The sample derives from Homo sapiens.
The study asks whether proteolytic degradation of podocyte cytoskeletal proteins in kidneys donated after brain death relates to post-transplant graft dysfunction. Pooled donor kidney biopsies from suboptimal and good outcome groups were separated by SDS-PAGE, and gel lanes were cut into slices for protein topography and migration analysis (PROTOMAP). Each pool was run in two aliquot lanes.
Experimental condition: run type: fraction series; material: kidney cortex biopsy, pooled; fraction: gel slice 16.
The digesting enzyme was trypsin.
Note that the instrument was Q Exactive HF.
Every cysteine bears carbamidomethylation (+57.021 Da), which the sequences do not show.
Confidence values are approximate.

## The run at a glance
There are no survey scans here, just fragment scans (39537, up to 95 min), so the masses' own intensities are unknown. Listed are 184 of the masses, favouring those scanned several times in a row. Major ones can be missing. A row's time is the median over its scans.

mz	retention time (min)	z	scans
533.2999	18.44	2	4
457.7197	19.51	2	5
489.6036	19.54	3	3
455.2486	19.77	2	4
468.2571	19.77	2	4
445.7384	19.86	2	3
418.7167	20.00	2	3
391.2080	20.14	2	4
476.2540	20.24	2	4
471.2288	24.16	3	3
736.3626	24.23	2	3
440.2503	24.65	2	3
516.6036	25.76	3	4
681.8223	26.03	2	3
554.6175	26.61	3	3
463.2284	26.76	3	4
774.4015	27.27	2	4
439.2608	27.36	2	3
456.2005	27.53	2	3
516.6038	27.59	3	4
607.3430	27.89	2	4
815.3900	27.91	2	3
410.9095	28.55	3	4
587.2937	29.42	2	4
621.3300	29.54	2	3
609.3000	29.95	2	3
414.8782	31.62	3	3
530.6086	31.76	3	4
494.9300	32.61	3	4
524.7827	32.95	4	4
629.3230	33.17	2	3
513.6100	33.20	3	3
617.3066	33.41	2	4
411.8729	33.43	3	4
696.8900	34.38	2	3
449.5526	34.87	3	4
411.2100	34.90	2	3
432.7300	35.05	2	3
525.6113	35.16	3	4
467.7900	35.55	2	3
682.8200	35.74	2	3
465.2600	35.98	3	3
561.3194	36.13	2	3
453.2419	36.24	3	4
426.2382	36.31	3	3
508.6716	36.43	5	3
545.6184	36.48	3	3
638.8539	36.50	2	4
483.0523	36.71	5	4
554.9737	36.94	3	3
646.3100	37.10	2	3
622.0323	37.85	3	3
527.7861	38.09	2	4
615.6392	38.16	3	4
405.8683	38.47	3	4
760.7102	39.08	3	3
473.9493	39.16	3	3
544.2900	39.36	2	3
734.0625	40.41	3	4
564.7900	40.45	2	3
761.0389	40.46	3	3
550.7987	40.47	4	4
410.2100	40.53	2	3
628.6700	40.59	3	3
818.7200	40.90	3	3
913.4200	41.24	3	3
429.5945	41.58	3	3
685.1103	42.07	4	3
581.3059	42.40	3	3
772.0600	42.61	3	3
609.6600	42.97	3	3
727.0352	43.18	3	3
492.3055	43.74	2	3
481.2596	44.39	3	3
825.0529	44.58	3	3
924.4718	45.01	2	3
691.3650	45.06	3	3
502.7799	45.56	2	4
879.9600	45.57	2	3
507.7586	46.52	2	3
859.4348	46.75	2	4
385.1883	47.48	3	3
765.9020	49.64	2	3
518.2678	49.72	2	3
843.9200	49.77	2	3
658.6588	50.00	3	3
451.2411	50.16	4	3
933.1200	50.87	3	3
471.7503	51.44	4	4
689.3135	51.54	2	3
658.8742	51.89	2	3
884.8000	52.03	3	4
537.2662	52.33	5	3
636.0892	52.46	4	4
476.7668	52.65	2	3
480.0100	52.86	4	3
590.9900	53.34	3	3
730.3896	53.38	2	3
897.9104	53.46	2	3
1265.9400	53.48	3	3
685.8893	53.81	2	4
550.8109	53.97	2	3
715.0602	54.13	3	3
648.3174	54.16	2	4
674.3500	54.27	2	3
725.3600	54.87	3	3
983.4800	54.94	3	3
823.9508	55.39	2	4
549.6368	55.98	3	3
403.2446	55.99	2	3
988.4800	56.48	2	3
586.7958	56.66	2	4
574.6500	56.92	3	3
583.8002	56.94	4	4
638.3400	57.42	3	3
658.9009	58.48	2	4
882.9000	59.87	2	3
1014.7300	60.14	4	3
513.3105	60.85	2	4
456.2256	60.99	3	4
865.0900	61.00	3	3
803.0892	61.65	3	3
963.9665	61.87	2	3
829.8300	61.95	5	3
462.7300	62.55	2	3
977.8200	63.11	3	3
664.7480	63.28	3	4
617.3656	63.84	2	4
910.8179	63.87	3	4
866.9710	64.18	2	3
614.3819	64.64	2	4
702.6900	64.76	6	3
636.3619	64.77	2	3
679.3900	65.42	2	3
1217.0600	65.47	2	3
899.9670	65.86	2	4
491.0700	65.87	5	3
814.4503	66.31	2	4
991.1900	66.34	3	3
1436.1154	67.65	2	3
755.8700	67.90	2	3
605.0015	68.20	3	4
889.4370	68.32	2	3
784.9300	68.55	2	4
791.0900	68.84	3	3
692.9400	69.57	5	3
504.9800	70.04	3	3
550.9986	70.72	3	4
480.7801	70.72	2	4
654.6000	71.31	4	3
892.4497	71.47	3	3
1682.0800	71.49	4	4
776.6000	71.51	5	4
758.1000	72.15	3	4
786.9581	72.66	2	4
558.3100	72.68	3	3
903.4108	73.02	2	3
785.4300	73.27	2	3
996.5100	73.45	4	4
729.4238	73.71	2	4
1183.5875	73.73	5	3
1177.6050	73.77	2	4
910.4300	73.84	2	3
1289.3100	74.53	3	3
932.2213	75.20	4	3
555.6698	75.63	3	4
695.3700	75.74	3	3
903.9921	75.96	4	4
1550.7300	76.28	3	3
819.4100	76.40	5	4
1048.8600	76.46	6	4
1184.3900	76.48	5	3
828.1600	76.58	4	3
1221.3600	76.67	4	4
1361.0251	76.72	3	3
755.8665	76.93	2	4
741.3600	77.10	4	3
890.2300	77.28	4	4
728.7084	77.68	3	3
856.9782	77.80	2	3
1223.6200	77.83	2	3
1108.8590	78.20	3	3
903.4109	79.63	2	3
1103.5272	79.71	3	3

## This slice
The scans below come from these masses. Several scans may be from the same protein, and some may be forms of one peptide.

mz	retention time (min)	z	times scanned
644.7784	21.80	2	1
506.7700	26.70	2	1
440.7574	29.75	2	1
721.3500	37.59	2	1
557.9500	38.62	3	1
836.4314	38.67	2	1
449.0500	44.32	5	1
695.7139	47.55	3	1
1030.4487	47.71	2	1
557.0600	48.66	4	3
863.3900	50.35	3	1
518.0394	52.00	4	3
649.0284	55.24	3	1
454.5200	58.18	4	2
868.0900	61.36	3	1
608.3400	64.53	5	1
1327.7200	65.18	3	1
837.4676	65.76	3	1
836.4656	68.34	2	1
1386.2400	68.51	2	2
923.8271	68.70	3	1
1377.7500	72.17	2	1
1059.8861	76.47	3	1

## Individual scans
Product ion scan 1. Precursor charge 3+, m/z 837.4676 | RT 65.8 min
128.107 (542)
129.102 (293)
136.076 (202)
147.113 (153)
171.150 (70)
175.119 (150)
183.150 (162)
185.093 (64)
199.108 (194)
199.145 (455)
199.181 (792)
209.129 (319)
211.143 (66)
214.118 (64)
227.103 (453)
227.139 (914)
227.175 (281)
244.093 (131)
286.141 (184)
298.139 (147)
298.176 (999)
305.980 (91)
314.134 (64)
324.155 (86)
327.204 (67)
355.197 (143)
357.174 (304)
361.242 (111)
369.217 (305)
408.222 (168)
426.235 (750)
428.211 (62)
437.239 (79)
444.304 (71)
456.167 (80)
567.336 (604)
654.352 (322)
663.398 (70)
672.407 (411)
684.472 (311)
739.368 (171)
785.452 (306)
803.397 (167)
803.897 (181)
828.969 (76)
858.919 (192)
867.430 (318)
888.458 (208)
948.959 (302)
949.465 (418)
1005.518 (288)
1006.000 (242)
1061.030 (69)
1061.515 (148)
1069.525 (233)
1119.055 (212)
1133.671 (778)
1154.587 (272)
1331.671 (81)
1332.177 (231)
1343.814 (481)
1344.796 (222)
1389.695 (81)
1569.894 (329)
Suggested sequence: [Acetyl]-IAAAGLDVTSPEPLPTNHPLLTLK
Match confidence: 0.90
Runners-up: none
Protein: Glyoxylate reductase/hydroxypyruvate reductase (GRHPR, Q9UBQ7)
Fragment ions: 128.107 a1 | 129.102 y1-H2O | 147.113 y1 | 183.150 internal PL-CO | 185.093 internal SP | 199.108 internal PT | 199.145 a2 | 199.181 internal LL-CO | 209.129 b2-H2O | 211.143 internal PL | 214.118 internal AAA | 227.103 internal PE | 227.139 b2 | 227.175 internal LL | 286.141 internal GLD | 298.176 b3 | 314.134 internal SPE | 324.155 internal PEP | 361.242 y3 | 369.217 b4 | 408.222 b5-H2O | 426.235 b5 | 437.239 internal PEPL | 567.336 y10²⁺ | 654.352 b7 | 663.398 y12-H2O²⁺ | 672.407 y12²⁺ | 684.472 y6 | 785.452 y14²⁺ | 828.969 y15²⁺ | 1133.671 y10 | 1343.814 y12 | 1569.894 y14

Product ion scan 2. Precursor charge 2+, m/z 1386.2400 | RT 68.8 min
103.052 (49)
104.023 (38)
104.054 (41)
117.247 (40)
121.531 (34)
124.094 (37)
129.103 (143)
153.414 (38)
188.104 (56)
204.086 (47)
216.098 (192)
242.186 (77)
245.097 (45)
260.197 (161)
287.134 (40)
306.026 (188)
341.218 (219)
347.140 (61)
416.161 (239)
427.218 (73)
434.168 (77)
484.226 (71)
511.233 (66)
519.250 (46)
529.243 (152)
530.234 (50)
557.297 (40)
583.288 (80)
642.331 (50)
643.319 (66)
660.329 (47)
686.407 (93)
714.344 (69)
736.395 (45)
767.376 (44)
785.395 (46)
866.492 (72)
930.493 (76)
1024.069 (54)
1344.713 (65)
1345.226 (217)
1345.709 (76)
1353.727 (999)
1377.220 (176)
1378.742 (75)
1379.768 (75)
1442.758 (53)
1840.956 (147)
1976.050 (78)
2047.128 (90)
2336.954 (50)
Suggested sequence: NTMSLLAANN[Deamidated]LLAGLRGEPM[Oxidation]PSELKL as its M+1 isotope
Match confidence: 0.45
Runners-up: NTMSLLAAN[Deamidated]NLLAGLRGEPM[Oxidation]PSELKL as its M+1 isotope - 0.40; something unlisted - 0.15
Protein: Glyoxylate reductase/hydroxypyruvate reductase (GRHPR, Q9UBQ7)
Fragment ions (best match): 104.054 M immonium | 188.104 a2 | 216.098 b2 | 242.186 y2-H2O | 260.197 y2 | 347.140 b3 | 416.161 b4-H2O | 427.218 internal PSEL | 434.168 b4 | 529.243 b5-H2O | 530.234 b5-NH3 | 642.331 b6-H2O | 643.319 b6-NH3 | 660.329 b6 | 686.407 y6 | 714.344 b7-NH3 | 785.395 b8-NH3 | 866.492 y8-CH4SO | 930.493 y8 | 1353.727 parent-CH4SO²⁺ | 1377.220 parent-NH3²⁺ | 1442.758 y13 | 1840.956 b18 | 2047.128 y20-CH4SO

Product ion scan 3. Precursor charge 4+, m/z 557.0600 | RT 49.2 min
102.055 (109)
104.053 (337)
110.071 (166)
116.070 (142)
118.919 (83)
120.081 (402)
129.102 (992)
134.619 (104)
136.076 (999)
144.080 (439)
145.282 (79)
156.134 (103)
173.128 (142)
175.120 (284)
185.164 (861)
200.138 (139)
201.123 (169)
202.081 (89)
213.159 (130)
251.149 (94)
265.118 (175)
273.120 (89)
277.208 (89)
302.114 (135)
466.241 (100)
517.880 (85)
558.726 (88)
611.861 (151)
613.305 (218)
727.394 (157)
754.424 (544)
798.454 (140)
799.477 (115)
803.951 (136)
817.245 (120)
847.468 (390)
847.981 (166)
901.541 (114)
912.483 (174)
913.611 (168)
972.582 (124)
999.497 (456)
Suggested sequence: VISTMSVGIDHLALDEIKKR
Match confidence: 0.90
Runners-up: none
Protein: Glyoxylate reductase/hydroxypyruvate reductase (GRHPR, Q9UBQ7)
Fragment ions: 102.055 E immonium | 104.053 M immonium | 110.071 H immonium | 175.120 y1 | 185.164 a2 | 213.159 b2 | 611.861 y10²⁺ | 754.424 y13²⁺ | 803.951 y14²⁺ | 847.468 y15²⁺ | 901.541 y7 | 972.582 y8

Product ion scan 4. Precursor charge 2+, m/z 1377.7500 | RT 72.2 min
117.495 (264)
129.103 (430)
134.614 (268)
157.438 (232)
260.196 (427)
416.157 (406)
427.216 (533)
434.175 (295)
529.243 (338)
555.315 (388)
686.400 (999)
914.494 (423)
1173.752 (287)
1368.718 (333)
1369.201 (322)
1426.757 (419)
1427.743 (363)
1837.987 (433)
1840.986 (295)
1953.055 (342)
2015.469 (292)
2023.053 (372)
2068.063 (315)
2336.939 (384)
Suggested sequence: NTMSLLAANNLLAGLRGEPMPSELKL as its M+1 isotope
Match confidence: 0.60
Runners-up: something unlisted - 0.40
Protein: Glyoxylate reductase/hydroxypyruvate reductase (GRHPR, Q9UBQ7), if the peptide is right
Fragment ions: 260.196 y2 | 416.157 b4-H2O | 427.216 internal PSEL | 434.175 b4 | 529.243 b5-H2O | 686.400 y6 | 914.494 y8 | 1368.718 parent-NH3²⁺ | 1426.757 y13 | 1837.987 y17 | 2023.053 y19 | 2068.063 b20

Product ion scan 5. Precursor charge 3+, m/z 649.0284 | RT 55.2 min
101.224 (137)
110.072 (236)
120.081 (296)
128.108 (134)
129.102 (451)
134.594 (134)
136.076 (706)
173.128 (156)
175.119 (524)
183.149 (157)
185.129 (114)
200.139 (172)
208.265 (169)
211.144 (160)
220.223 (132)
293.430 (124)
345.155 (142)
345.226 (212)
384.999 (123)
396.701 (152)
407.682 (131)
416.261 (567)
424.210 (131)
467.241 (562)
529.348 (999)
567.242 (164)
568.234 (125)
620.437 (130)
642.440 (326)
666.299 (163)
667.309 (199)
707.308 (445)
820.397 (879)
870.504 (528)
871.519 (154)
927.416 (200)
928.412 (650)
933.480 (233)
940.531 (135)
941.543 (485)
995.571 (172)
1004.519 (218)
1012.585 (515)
Suggested sequence: TRNTM[Oxidation]SLLAANNLLAGLR
Match confidence: 0.99
Runners-up: none
Protein: Glyoxylate reductase/hydroxypyruvate reductase (GRHPR, Q9UBQ7)
Fragment ions: 175.119 y1 | 185.129 internal LA | 345.155 b6-H2O²⁺ | 345.226 y3 | 416.261 y4 | 467.241 b8²⁺ | 529.348 y5 | 642.440 y6 | 707.308 b6 | 820.397 b7 | 870.504 y8 | 933.480 b8 | 941.543 y9 | 995.571 y10-NH3 | 1004.519 b9 | 1012.585 y10

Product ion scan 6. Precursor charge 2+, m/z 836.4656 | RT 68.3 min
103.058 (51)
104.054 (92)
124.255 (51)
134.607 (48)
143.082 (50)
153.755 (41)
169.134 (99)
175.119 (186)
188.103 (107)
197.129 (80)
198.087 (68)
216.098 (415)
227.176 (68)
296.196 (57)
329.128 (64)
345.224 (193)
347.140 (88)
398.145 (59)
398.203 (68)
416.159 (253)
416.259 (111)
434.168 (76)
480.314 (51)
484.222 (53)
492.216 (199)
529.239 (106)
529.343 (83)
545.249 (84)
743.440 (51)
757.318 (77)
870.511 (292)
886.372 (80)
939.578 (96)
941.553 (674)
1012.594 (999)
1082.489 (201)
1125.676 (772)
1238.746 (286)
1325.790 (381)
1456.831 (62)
Against scan 5, the neutral mass is about 273.15 Da lighter. Shared peaks include scan 5's y1, y3, y4, y5, y8, y9 and y10. Shifted by that mass: that scan's b6 to 434.168 (b4 here).
Suggested sequence: NTMSLLAANNLLAGLR
Match confidence: 0.99
Runners-up: none
Protein: Glyoxylate reductase/hydroxypyruvate reductase (GRHPR, Q9UBQ7)
Fragment ions: 104.054 M immonium | 143.082 internal AA | 175.119 y1 | 188.103 a2 | 198.087 b2-H2O | 216.098 b2 | 227.176 internal LL | 329.128 b3-H2O | 345.224 y3 | 347.140 b3 | 416.159 b4-H2O | 416.259 y4 | 434.168 b4 | 529.239 b5-H2O | 529.343 y5 | 870.511 y8 | 941.553 y9 | 1012.594 y10 | 1125.676 y11 | 1238.746 y12 | 1325.790 y13 | 1456.831 y14

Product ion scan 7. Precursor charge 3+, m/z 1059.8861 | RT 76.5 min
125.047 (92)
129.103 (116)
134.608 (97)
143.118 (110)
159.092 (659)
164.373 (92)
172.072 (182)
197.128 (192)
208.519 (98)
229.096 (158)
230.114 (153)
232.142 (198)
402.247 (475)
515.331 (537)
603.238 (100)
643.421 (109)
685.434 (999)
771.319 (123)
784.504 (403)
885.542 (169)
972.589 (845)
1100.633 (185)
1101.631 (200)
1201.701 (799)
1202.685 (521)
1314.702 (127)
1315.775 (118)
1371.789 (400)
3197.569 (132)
Suggested sequence: NGGWTSWKPLWLCGYGLTQSTVGIIGLGR
Match confidence: 0.90
Runners-up: none
Protein: Glyoxylate reductase/hydroxypyruvate reductase (GRHPR, Q9UBQ7)
Fragment ions: 159.092 W immonium | 172.072 b2 | 229.096 b3 | 230.114 internal TQ | 232.142 y2 | 402.247 y4 | 515.331 y5 | 685.434 y7 | 771.319 b7-H2O | 784.504 y8 | 885.542 y9 | 972.589 y10 | 1100.633 y11 | 1101.631 y11 M+1 | 1201.701 y12 | 1371.789 y14

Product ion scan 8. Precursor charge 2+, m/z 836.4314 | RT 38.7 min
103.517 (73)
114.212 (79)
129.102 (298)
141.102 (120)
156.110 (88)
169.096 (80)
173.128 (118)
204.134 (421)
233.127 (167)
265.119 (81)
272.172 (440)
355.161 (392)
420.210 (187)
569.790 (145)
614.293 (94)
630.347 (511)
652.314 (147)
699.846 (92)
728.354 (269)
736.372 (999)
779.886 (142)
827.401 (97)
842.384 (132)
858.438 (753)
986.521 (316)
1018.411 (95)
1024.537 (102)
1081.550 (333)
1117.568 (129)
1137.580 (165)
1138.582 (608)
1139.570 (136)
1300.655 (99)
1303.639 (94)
Suggested sequence: LSPAGEMKPMPLSEGK
Match confidence: 0.90
Runners-up: none
Protein: Bcl-2-like protein 13 (BCL2L13, Q9BXK5)
Fragment ions: 129.102 y1-H2O | 141.102 internal PA-CO | 169.096 internal PA | 173.128 a2 | 204.134 y2 | 355.161 internal PAGE | 420.210 y4 | 614.293 internal PAGEMK | 630.347 y6 | 652.314 y12²⁺ | 736.372 y14²⁺ | 779.886 y15²⁺ | 858.438 y8 | 986.521 y9 | 1117.568 y10 | 1139.570 b11 | 1303.639 y12

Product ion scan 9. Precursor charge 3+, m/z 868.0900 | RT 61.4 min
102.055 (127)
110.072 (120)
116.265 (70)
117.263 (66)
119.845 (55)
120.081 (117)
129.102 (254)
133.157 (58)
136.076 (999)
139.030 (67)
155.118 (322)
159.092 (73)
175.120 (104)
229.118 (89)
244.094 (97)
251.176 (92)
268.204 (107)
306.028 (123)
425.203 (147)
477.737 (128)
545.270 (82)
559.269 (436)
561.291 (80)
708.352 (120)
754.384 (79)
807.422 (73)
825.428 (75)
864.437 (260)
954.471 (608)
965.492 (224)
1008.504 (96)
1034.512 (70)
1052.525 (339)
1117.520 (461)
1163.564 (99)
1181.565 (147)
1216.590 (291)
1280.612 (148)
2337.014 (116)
Suggested sequence: no peptide assigned

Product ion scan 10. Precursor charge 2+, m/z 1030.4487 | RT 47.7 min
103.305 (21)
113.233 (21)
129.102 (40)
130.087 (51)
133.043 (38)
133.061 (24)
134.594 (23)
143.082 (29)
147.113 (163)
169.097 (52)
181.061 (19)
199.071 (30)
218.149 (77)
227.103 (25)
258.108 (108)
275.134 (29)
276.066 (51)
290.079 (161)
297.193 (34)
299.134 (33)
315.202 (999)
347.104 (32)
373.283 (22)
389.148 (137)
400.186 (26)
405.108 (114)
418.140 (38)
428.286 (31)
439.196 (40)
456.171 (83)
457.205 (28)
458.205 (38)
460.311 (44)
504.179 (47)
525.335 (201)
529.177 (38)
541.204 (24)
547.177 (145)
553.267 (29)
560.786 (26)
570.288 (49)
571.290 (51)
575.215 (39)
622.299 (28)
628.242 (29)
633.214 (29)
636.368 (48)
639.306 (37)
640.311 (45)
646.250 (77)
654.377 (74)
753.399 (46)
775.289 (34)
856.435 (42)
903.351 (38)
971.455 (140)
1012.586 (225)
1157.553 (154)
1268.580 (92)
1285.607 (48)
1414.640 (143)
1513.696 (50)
Suggested sequence: AADCEVEQWDSDEPIPAK
Match confidence: 0.99
Runners-up: none
Protein: Glyoxylate reductase/hydroxypyruvate reductase (GRHPR, Q9UBQ7)
Fragment ions: 129.102 y1-H2O | 130.087 y1-NH3 | 133.043 C(cam) immonium | 143.082 b2 | 147.113 y1 | 169.097 internal PA | 218.149 y2 | 227.103 internal EP | 258.108 b3 | 276.066 internal DC | 290.079 internal CE | 297.193 y3-H2O | 315.202 y3 | 347.104 internal ADC | 389.148 internal CEV | 405.108 internal DCE | 418.140 b4 | 428.286 y4 | 504.179 internal DCEV | 525.335 y5 | 529.177 b5-H2O | 547.177 b5 | 628.242 b6-H2O | 636.368 y6-H2O | 646.250 b6 | 654.377 y6 | 775.289 b7 | 856.435 y8 | 903.351 b8 | 971.455 y9 | 1157.553 y10 | 1268.580 y11-NH3 | 1285.607 y11 | 1414.640 y12 | 1513.696 y13

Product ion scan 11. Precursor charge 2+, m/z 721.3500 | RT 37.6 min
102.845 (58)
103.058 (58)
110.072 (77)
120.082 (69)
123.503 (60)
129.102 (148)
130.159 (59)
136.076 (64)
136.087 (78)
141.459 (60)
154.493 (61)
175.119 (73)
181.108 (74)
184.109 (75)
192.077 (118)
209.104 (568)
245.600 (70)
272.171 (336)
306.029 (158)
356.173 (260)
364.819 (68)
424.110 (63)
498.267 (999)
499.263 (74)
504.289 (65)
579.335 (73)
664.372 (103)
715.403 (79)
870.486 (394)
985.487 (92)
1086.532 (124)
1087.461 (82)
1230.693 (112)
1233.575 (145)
Suggested sequence: AHFTFQPDPEPR
Match confidence: 0.99
Runners-up: none
Protein: 2-oxoisovalerate dehydrogenase subunit beta, mitochondrial (BCKDHB, P21953)
Fragment ions: 110.072 H immonium | 120.082 F immonium | 175.119 y1 | 181.108 a2 | 209.104 b2 | 272.171 y2 | 356.173 b3 | 498.267 y4 | 985.487 y8 | 1086.532 y9 | 1233.575 y10

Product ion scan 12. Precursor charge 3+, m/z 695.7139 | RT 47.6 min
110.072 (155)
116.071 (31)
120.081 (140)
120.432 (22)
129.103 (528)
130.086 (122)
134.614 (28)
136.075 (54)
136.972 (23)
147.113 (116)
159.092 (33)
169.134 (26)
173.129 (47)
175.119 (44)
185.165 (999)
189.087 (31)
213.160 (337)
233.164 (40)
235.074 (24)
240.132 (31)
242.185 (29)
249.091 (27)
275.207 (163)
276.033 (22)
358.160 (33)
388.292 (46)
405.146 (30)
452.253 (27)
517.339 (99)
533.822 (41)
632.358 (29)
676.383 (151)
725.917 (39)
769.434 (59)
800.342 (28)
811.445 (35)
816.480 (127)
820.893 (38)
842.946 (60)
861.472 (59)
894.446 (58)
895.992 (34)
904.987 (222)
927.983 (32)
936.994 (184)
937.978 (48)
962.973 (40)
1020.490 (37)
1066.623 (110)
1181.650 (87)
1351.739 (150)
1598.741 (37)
Suggested sequence: VISTM[Oxidation]SVGIDHLALDEIKK
Match confidence: 0.99
Runners-up: none
Protein: Glyoxylate reductase/hydroxypyruvate reductase (GRHPR, Q9UBQ7)
Fragment ions: 110.072 H immonium | 129.103 y1-H2O | 130.086 y1-NH3 | 147.113 y1 | 185.165 a2 | 189.087 internal ST | 213.160 b2 | 235.074 internal M[Oxidation]S | 242.185 internal IK | 249.091 internal TM[Oxidation] | 275.207 y2 | 358.160 internal LDE | 388.292 y3 | 517.339 y4 | 533.822 y9²⁺ | 632.358 y5 | 676.383 y12²⁺ | 725.917 y13²⁺ | 769.434 y14²⁺ | 816.480 y7 | 842.946 y15²⁺ | 904.987 y17-CH4SO²⁺ | 927.983 y17-H2O²⁺ | 936.994 y17²⁺ | 1066.623 y9 | 1181.650 y10

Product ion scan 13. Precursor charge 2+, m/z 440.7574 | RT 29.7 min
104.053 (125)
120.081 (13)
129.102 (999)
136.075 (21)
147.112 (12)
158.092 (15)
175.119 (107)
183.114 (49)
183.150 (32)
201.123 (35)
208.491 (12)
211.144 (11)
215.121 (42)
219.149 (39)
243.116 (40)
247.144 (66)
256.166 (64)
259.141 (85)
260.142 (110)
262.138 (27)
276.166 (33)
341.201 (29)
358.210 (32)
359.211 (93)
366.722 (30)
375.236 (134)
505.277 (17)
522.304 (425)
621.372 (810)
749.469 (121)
Suggested sequence: MKVFVTR
Match confidence: 0.99
Runners-up: none
Protein: Glyoxylate reductase/hydroxypyruvate reductase (GRHPR, Q9UBQ7)
Fragment ions: 104.053 M immonium | 120.081 F immonium | 158.092 y1-NH3 | 175.119 y1 | 183.114 internal VT-H2O | 201.123 internal VT | 219.149 internal VF-CO | 243.116 b2-NH3 | 247.144 internal VF | 259.141 y2-NH3 | 260.142 b2 | 276.166 y2 | 341.201 b3-H2O | 358.210 y3-NH3 | 359.211 b3 | 366.722 y6-NH3²⁺ | 375.236 y3 | 505.277 y4-NH3 | 522.304 y4 | 621.372 y5 | 749.469 y6

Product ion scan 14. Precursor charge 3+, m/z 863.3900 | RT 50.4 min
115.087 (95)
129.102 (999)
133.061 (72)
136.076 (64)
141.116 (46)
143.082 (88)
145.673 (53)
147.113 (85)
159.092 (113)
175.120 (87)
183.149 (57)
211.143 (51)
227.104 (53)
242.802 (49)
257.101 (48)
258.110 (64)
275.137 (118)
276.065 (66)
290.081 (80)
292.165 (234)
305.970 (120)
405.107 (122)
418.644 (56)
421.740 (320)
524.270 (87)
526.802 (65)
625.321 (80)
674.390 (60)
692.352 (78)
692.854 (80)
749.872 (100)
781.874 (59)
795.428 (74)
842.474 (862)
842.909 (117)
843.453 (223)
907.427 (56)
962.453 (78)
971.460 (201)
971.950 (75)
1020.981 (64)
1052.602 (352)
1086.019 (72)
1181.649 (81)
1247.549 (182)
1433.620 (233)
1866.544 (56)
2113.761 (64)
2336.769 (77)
Suggested sequence: AADCEVEQWDSDEPIPAKELER as its M+1 isotope
Match confidence: 0.70
Runners-up: AADCEVEQ[Deamidated]WDSDEPIPAKELER - 0.15
The 1 Da shift has two readings: isotope or deamidation.
Protein: Glyoxylate reductase/hydroxypyruvate reductase (GRHPR, Q9UBQ7)
Fragment ions (best match): 115.087 a2 | 143.082 b2 | 159.092 W immonium | 175.120 y1 | 183.149 internal PI-CO | 211.143 internal PI | 227.104 internal EP | 258.110 b3 | 276.065 internal DC | 290.081 internal CE | 405.107 internal DCE | 421.740 y7²⁺ | 526.802 y9²⁺ | 674.390 y5 | 692.352 y12²⁺ | 692.854 y12²⁺ M+1 | 749.872 y13²⁺ | 842.474 y7 | 842.909 y14²⁺ | 962.453 y16-H2O²⁺ | 971.460 y16²⁺ | 1020.981 y17²⁺ | 1052.602 y9 | 1181.649 y10

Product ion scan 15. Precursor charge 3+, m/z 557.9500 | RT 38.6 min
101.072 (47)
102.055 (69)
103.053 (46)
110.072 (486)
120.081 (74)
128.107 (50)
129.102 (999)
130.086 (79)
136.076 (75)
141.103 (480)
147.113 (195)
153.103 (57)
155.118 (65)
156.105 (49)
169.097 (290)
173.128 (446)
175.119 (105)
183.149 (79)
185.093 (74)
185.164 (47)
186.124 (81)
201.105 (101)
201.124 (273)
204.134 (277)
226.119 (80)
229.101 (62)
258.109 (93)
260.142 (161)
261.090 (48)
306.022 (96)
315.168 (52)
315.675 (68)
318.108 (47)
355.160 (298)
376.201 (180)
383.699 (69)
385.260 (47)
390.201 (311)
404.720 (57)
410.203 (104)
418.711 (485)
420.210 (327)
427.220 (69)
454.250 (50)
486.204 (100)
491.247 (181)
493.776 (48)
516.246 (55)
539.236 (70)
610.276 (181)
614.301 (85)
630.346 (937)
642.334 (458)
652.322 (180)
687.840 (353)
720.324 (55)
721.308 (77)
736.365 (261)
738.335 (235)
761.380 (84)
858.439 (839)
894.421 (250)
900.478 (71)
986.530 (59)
The same neutral mass as scan 8, in a different charge state and at about the same time. Shared peaks include scan 8's y2, y4, y6, y8, y9, y12²⁺ and y14²⁺.
Suggested sequence: LSPAGEMKPMPLSEGK
Match confidence: 0.90
Runners-up: none
Protein: Bcl-2-like protein 13 (BCL2L13, Q9BXK5)
Fragment ions: 102.055 E immonium | 129.102 y1-H2O | 130.086 y1-NH3 | 147.113 y1 | 173.128 a2 | 186.124 y2-H2O | 201.124 b2 | 204.134 y2 | 226.119 internal PAG | 258.109 internal AGE | 315.168 y3-H2O | 315.675 y6²⁺ | 318.108 internal GEM | 355.160 internal PAGE | 420.210 y4 | 427.220 internal PLSE | 454.250 internal KPMP | 486.204 internal PAGEM | 491.247 y14³⁺ | 493.776 y9²⁺ | 630.346 y6 | 652.322 y12²⁺ | 687.840 y13²⁺ | 736.365 y14²⁺ | 761.380 y7 | 858.439 y8 | 986.530 y9
Probable second peptide in the scan: RLWADHGVQACFGR/3 at m/z 558.28, with 175.119 y1 | 539.236 y4 | 610.276 y5 | 642.334 b5 | 738.335 y6 | 894.421 y8

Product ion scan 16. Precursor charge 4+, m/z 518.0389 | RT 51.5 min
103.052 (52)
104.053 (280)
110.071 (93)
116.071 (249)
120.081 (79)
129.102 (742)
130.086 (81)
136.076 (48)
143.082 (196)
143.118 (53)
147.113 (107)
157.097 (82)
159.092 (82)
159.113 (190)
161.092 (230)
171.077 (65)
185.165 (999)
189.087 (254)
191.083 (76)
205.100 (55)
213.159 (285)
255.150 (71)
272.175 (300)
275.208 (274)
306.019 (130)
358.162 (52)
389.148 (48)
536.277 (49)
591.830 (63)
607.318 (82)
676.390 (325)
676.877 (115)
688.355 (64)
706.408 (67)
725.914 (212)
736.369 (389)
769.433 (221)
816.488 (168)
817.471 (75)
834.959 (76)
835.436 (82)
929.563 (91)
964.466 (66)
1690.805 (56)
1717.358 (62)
Compared with scan 12, this peptide measures about 15.99 Da lighter. Shared peaks include scan 12's b2, y1, y2, y7, y12²⁺, y13²⁺ and y14²⁺. Shifted by that mass, divided by the ion's charge: that scan's y15²⁺ to 834.959.
Suggested sequence: VISTMSVGIDHLALDEIKK
Match confidence: 0.99
Runners-up: none
Protein: Glyoxylate reductase/hydroxypyruvate reductase (GRHPR, Q9UBQ7)
Fragment ions: 104.053 M immonium | 110.071 H immonium | 129.102 y1-H2O | 130.086 y1-NH3 | 147.113 y1 | 157.097 internal VG | 161.092 internal ST-CO | 171.077 internal ST-H2O | 185.165 a2 | 189.087 internal ST | 213.159 b2 | 275.208 y2 | 358.162 internal LDE | 676.390 y12²⁺ | 725.914 y13²⁺ | 769.433 y14²⁺ | 816.488 y7 | 834.959 y15²⁺ | 929.563 y8

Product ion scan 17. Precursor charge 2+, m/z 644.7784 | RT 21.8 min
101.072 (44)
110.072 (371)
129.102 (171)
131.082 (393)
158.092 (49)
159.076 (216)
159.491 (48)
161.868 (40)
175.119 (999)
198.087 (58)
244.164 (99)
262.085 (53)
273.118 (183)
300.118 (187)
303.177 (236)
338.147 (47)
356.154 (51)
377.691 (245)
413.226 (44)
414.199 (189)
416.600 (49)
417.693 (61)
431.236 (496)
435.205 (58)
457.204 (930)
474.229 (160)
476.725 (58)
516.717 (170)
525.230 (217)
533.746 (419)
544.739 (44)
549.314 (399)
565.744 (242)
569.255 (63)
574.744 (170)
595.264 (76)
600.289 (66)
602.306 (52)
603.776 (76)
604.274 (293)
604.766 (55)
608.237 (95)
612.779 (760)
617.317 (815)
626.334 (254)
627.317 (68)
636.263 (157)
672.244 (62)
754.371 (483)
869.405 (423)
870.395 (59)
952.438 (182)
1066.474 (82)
Suggested sequence: SANM[Oxidation]DHWQQR
Match confidence: 0.99
Runners-up: none
Protein: Methionine adenosyltransferase 2 subunit beta (MAT2B, Q9NZL9)
Fragment ions: 101.072 Q immonium | 110.072 H immonium | 131.082 a2 | 158.092 y1-NH3 | 159.076 b2 | 175.119 y1 | 262.085 internal NM[Oxidation] | 273.118 b3 | 303.177 y2 | 356.154 b4-CH4SO | 377.691 y5²⁺ | 413.226 y3-H2O | 431.236 y3 | 435.205 y6²⁺ | 533.746 y8-CH4SO²⁺ | 565.744 y8²⁺ | 600.289 y4-NH3 | 612.779 parent-CH4SO²⁺ | 617.317 y4 | 636.263 parent-NH3²⁺ | 672.244 b6 | 754.371 y5 | 869.405 y6 | 952.438 y7-CH4SO

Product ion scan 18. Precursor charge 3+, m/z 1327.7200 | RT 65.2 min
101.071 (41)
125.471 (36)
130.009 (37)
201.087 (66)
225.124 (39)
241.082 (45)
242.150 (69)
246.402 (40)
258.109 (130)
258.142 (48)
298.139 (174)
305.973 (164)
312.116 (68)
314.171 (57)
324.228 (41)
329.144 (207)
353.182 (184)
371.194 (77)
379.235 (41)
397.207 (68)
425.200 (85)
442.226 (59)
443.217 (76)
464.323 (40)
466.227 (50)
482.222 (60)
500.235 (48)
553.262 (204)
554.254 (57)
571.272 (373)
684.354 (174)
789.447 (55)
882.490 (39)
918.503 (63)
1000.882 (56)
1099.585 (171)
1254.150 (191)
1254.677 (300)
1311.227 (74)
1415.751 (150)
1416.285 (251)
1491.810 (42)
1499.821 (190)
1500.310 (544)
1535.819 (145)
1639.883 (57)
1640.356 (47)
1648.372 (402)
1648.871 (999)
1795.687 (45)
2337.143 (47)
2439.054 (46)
Suggested sequence: ELQEALPEAPAPLLPHITATSLLGTREPDTEVITVEK as its M+2 isotope
Match confidence: 0.60
Runners-up: something unlisted - 0.40
Protein: Bcl-2-like protein 13 (BCL2L13, Q9BXK5), if the peptide is right
Fragment ions: 101.071 Q immonium | 225.124 b2-H2O | 258.142 y2-H2O | 298.139 internal PEA | 314.171 internal EAL | 324.228 internal PLL | 329.144 internal QEA | 353.182 b3-H2O | 371.194 b3 | 379.235 internal PAPL | 442.226 internal LQEA | 466.227 internal PEAPA | 482.222 b4-H2O | 500.235 b4 | 553.262 b5-H2O | 554.254 b5-NH3 | 571.272 b5 | 684.354 b6 | 918.503 y8 | 1254.150 y23²⁺ | 1415.751 y12 | 1416.285 b27-H2O²⁺ | 1499.821 y28²⁺ | 1500.310 y28²⁺ M+1 | 1639.883 y31-NH3²⁺ | 1648.372 y31²⁺ | 1648.871 y31²⁺ M+1

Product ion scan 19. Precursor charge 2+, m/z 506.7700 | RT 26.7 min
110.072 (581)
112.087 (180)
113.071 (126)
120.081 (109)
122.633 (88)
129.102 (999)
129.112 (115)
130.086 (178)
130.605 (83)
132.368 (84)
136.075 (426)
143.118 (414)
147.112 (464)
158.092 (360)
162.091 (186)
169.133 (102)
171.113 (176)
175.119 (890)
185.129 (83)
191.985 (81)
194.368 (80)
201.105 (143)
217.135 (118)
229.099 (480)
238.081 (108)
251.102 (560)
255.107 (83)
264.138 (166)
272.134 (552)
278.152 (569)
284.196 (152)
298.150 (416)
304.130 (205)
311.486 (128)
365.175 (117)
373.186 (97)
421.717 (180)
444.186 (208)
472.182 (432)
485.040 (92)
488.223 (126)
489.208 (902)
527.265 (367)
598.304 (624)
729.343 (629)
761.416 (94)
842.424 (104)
Suggested sequence: GLLMAHSQR
Match confidence: 0.98
Runners-up: none
Protein: Isoform 3 of Probable thioesterase PNKD (PNKD, Q8N490-3)
Fragment ions: 110.072 H immonium | 112.087 R-NH3 immonium | 129.112 R immonium | 143.118 a2 | 158.092 y1-NH3 | 171.113 b2 | 175.119 y1 | 264.138 y4²⁺ | 284.196 b3 | 365.175 y6²⁺ | 373.186 y3-NH3 | 421.717 y7²⁺ | 527.265 y4 | 598.304 y5 | 729.343 y6 | 842.424 y7

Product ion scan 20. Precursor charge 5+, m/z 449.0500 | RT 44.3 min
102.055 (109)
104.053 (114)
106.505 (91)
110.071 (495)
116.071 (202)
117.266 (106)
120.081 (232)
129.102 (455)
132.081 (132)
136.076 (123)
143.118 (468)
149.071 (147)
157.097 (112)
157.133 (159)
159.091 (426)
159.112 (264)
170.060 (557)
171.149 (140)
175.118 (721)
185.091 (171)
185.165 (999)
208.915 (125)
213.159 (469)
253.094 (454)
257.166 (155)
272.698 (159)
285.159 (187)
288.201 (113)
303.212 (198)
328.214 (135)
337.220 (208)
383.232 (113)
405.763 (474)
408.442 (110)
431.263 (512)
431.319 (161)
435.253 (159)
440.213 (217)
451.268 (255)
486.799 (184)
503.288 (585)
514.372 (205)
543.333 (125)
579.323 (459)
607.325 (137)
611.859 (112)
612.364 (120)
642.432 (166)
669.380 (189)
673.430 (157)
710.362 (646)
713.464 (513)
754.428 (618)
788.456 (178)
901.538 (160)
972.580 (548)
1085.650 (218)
Compared with scan 3, the neutral mass is about 16.00 Da heavier. The peaks in common include that scan's b2, y1, y7, y8, y10²⁺ and y13²⁺.
Suggested sequence: VISTM[Oxidation]SVGIDHLALDEIKKR
Match confidence: 0.99
Runners-up: none
Protein: Glyoxylate reductase/hydroxypyruvate reductase (GRHPR, Q9UBQ7)
Fragment ions: 102.055 E immonium | 104.053 M immonium | 110.071 H immonium | 129.102 internal VG-CO | 157.097 internal VG | 175.118 y1 | 185.165 a2 | 213.159 b2 | 253.094 internal DH | 272.698 y4²⁺ | 303.212 y2 | 328.214 y5-H2O²⁺ | 337.220 y5²⁺ | 383.232 b4-H2O | 451.268 y7²⁺ | 486.799 y8²⁺ | 503.288 y13³⁺ | 543.333 y9²⁺ | 611.859 y10²⁺ | 612.364 y10²⁺ M+1 | 669.380 y11²⁺ | 673.430 y5 | 754.428 y13²⁺ | 788.456 y6 | 901.538 y7 | 972.580 y8 | 1085.650 y9

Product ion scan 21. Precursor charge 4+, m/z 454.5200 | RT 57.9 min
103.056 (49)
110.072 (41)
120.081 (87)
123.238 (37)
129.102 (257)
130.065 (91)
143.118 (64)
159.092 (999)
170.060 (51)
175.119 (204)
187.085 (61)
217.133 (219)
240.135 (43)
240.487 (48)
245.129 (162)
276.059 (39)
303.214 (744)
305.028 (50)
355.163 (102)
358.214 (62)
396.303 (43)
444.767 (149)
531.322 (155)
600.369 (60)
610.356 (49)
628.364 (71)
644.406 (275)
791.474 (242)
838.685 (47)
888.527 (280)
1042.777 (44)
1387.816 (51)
Suggested sequence: IGIKESLWPFLIDKR
Match confidence: 0.99
Runners-up: none
Protein: Methionine adenosyltransferase 2 subunit beta (MAT2B, Q9NZL9)
Fragment ions: 120.081 F immonium | 143.118 a2 | 159.092 W immonium | 175.119 y1 | 217.133 internal PF-CO | 245.129 internal PF | 303.214 y2 | 358.214 internal PFL | 444.767 y7²⁺ | 531.322 y4 | 600.369 a6 | 610.356 b6-H2O | 628.364 b6 | 644.406 y5 | 791.474 y6 | 888.527 y7

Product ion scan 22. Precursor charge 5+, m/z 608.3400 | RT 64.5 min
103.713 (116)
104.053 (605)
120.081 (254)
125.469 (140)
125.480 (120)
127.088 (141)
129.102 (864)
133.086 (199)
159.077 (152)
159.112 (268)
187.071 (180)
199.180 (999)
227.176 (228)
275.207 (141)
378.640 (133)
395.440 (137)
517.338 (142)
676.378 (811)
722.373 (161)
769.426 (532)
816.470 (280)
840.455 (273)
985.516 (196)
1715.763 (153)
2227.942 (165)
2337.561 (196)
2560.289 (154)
Suggested sequence: ILDAAGAN[Deamidated]LKVISTMSVGIDHLALDEIKK as its M+1 isotope
Match confidence: 0.55
Runners-up: ILDAAGANLKVISTMSVGIDHLALDEIKK as its M+2 isotope - 0.30
The 1 Da shift has two readings: isotope or deamidation.
Protein: Glyoxylate reductase/hydroxypyruvate reductase (GRHPR, Q9UBQ7)
Fragment ions (best match): 104.053 M immonium | 129.102 y1-H2O | 159.077 internal DA-CO | 187.071 internal DA | 199.180 a2 | 227.176 b2 | 275.207 y2 | 517.338 y4 | 676.378 y12²⁺ | 769.426 y14²⁺ | 816.470 y7 | 840.455 b9 | 985.516 y18²⁺

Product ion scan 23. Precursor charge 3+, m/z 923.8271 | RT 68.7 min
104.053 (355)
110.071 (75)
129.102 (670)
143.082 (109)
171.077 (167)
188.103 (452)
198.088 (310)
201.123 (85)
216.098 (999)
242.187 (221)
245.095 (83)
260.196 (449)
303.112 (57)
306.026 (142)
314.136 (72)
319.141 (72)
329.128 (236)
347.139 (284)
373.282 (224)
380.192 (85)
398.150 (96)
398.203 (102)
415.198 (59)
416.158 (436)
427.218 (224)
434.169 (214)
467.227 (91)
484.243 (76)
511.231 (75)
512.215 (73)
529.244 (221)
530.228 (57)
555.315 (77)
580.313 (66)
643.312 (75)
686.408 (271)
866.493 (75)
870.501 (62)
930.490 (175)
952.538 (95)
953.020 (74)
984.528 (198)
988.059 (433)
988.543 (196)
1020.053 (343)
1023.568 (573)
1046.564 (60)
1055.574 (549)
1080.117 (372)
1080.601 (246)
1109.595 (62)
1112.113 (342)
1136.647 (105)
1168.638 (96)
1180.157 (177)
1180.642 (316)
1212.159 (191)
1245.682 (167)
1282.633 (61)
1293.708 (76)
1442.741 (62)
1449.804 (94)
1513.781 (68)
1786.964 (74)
Compared with scan 6, this peptide measures about 1097.54 Da heavier. Shared peaks include scan 6's b2, b3 and b4. Moved by the same mass: that scan's y3 to 1442.741 (y13 here), y4 to 1513.781 (y14 here).
Suggested sequence: NTMSLLAANNLLAGLRGEPM[Oxidation]PSELKL
Match confidence: 0.99
Runners-up: none
Protein: Glyoxylate reductase/hydroxypyruvate reductase (GRHPR, Q9UBQ7)
Fragment ions: 104.053 M immonium | 143.082 internal AA | 188.103 a2 | 198.088 b2-H2O | 201.123 internal SL | 216.098 b2 | 242.187 y2-H2O | 245.095 internal PM[Oxidation] | 260.196 y2 | 314.136 internal PSE | 319.141 a3 | 329.128 b3-H2O | 347.139 b3 | 373.282 y3 | 416.158 b4-H2O | 427.218 internal PSEL | 434.169 b4 | 529.244 b5-H2O | 530.228 b5-NH3 | 555.315 internal PSELK | 643.312 b6-NH3 | 686.408 y6 | 866.493 y8-CH4SO | 870.501 y16²⁺ | 930.490 y8 | 952.538 y18-CH4SO²⁺ | 984.528 y18²⁺ | 1020.053 y19²⁺ | 1023.568 y20-CH4SO²⁺ | 1046.564 y20-H2O²⁺ | 1055.574 y20²⁺ | 1080.117 y21-CH4SO²⁺ | 1112.113 y21²⁺ | 1136.647 y22-CH4SO²⁺ | 1168.638 y22²⁺ | 1212.159 y23²⁺ | 1442.741 y13 | 1449.804 y14-CH4SO | 1513.781 y14

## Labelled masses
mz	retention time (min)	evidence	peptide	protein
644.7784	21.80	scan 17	SANM[Oxidation]DHWQQR	MAT2B
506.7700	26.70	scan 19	GLLMAHSQR	PNKD
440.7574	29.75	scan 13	MKVFVTR	GRHPR
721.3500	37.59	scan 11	AHFTFQPDPEPR	BCKDHB
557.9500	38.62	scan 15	LSPAGEMKPMPLSEGK	BCL2L13
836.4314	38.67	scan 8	LSPAGEMKPMPLSEGK	BCL2L13
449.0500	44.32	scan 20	VISTM[Oxidation]SVGIDHLALDEIKKR	GRHPR
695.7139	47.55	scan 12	VISTM[Oxidation]SVGIDHLALDEIKK	GRHPR
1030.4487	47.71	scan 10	AADCEVEQWDSDEPIPAK	GRHPR
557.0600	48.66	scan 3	VISTMSVGIDHLALDEIKKR	GRHPR
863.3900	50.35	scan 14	AADCEVEQWDSDEPIPAKELER as its M+1 isotope (uncertain)	GRHPR
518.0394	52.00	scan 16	VISTMSVGIDHLALDEIKK	GRHPR
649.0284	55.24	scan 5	TRNTM[Oxidation]SLLAANNLLAGLR	GRHPR
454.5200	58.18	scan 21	IGIKESLWPFLIDKR	MAT2B
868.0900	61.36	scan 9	unlabelled	-
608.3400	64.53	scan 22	ILDAAGAN[Deamidated]LKVISTMSVGIDHLALDEIKK as its M+1 isotope (uncertain)	GRHPR
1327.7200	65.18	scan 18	ELQEALPEAPAPLLPHITATSLLGTREPDTEVITVEK as its M+2 isotope (uncertain)	BCL2L13, if the peptide is right
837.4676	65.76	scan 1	[Acetyl]-IAAAGLDVTSPEPLPTNHPLLTLK	GRHPR
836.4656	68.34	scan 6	NTMSLLAANNLLAGLR	GRHPR
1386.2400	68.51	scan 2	NTMSLLAANN[Deamidated]LLAGLRGEPM[Oxidation]PSELKL as its M+1 isotope (uncertain)	GRHPR
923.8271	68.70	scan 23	NTMSLLAANNLLAGLRGEPM[Oxidation]PSELKL	GRHPR
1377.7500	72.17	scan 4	NTMSLLAANNLLAGLRGEPMPSELKL as its M+1 isotope (uncertain)	GRHPR, if the peptide is right
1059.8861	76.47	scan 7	NGGWTSWKPLWLCGYGLTQSTVGIIGLGR	GRHPR

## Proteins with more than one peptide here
- Scans 1, 2, 3, 5, 6, 7, 10, 12, 13, 14, 16, 20, 22 and 23: 11 peptides of Glyoxylate reductase/hydroxypyruvate reductase (GRHPR, Q9UBQ7). These scans cover residues 7-13, 26-47, 67-96, 135-163, 263-286 and 301-328 of its 328 residues. Scan 4 may belong here too.
- Scans 17 and 21: 2 peptides of Methionine adenosyltransferase 2 subunit beta (MAT2B, Q9NZL9). These scans cover residues 210-219 and 313-327 of its 334 residues.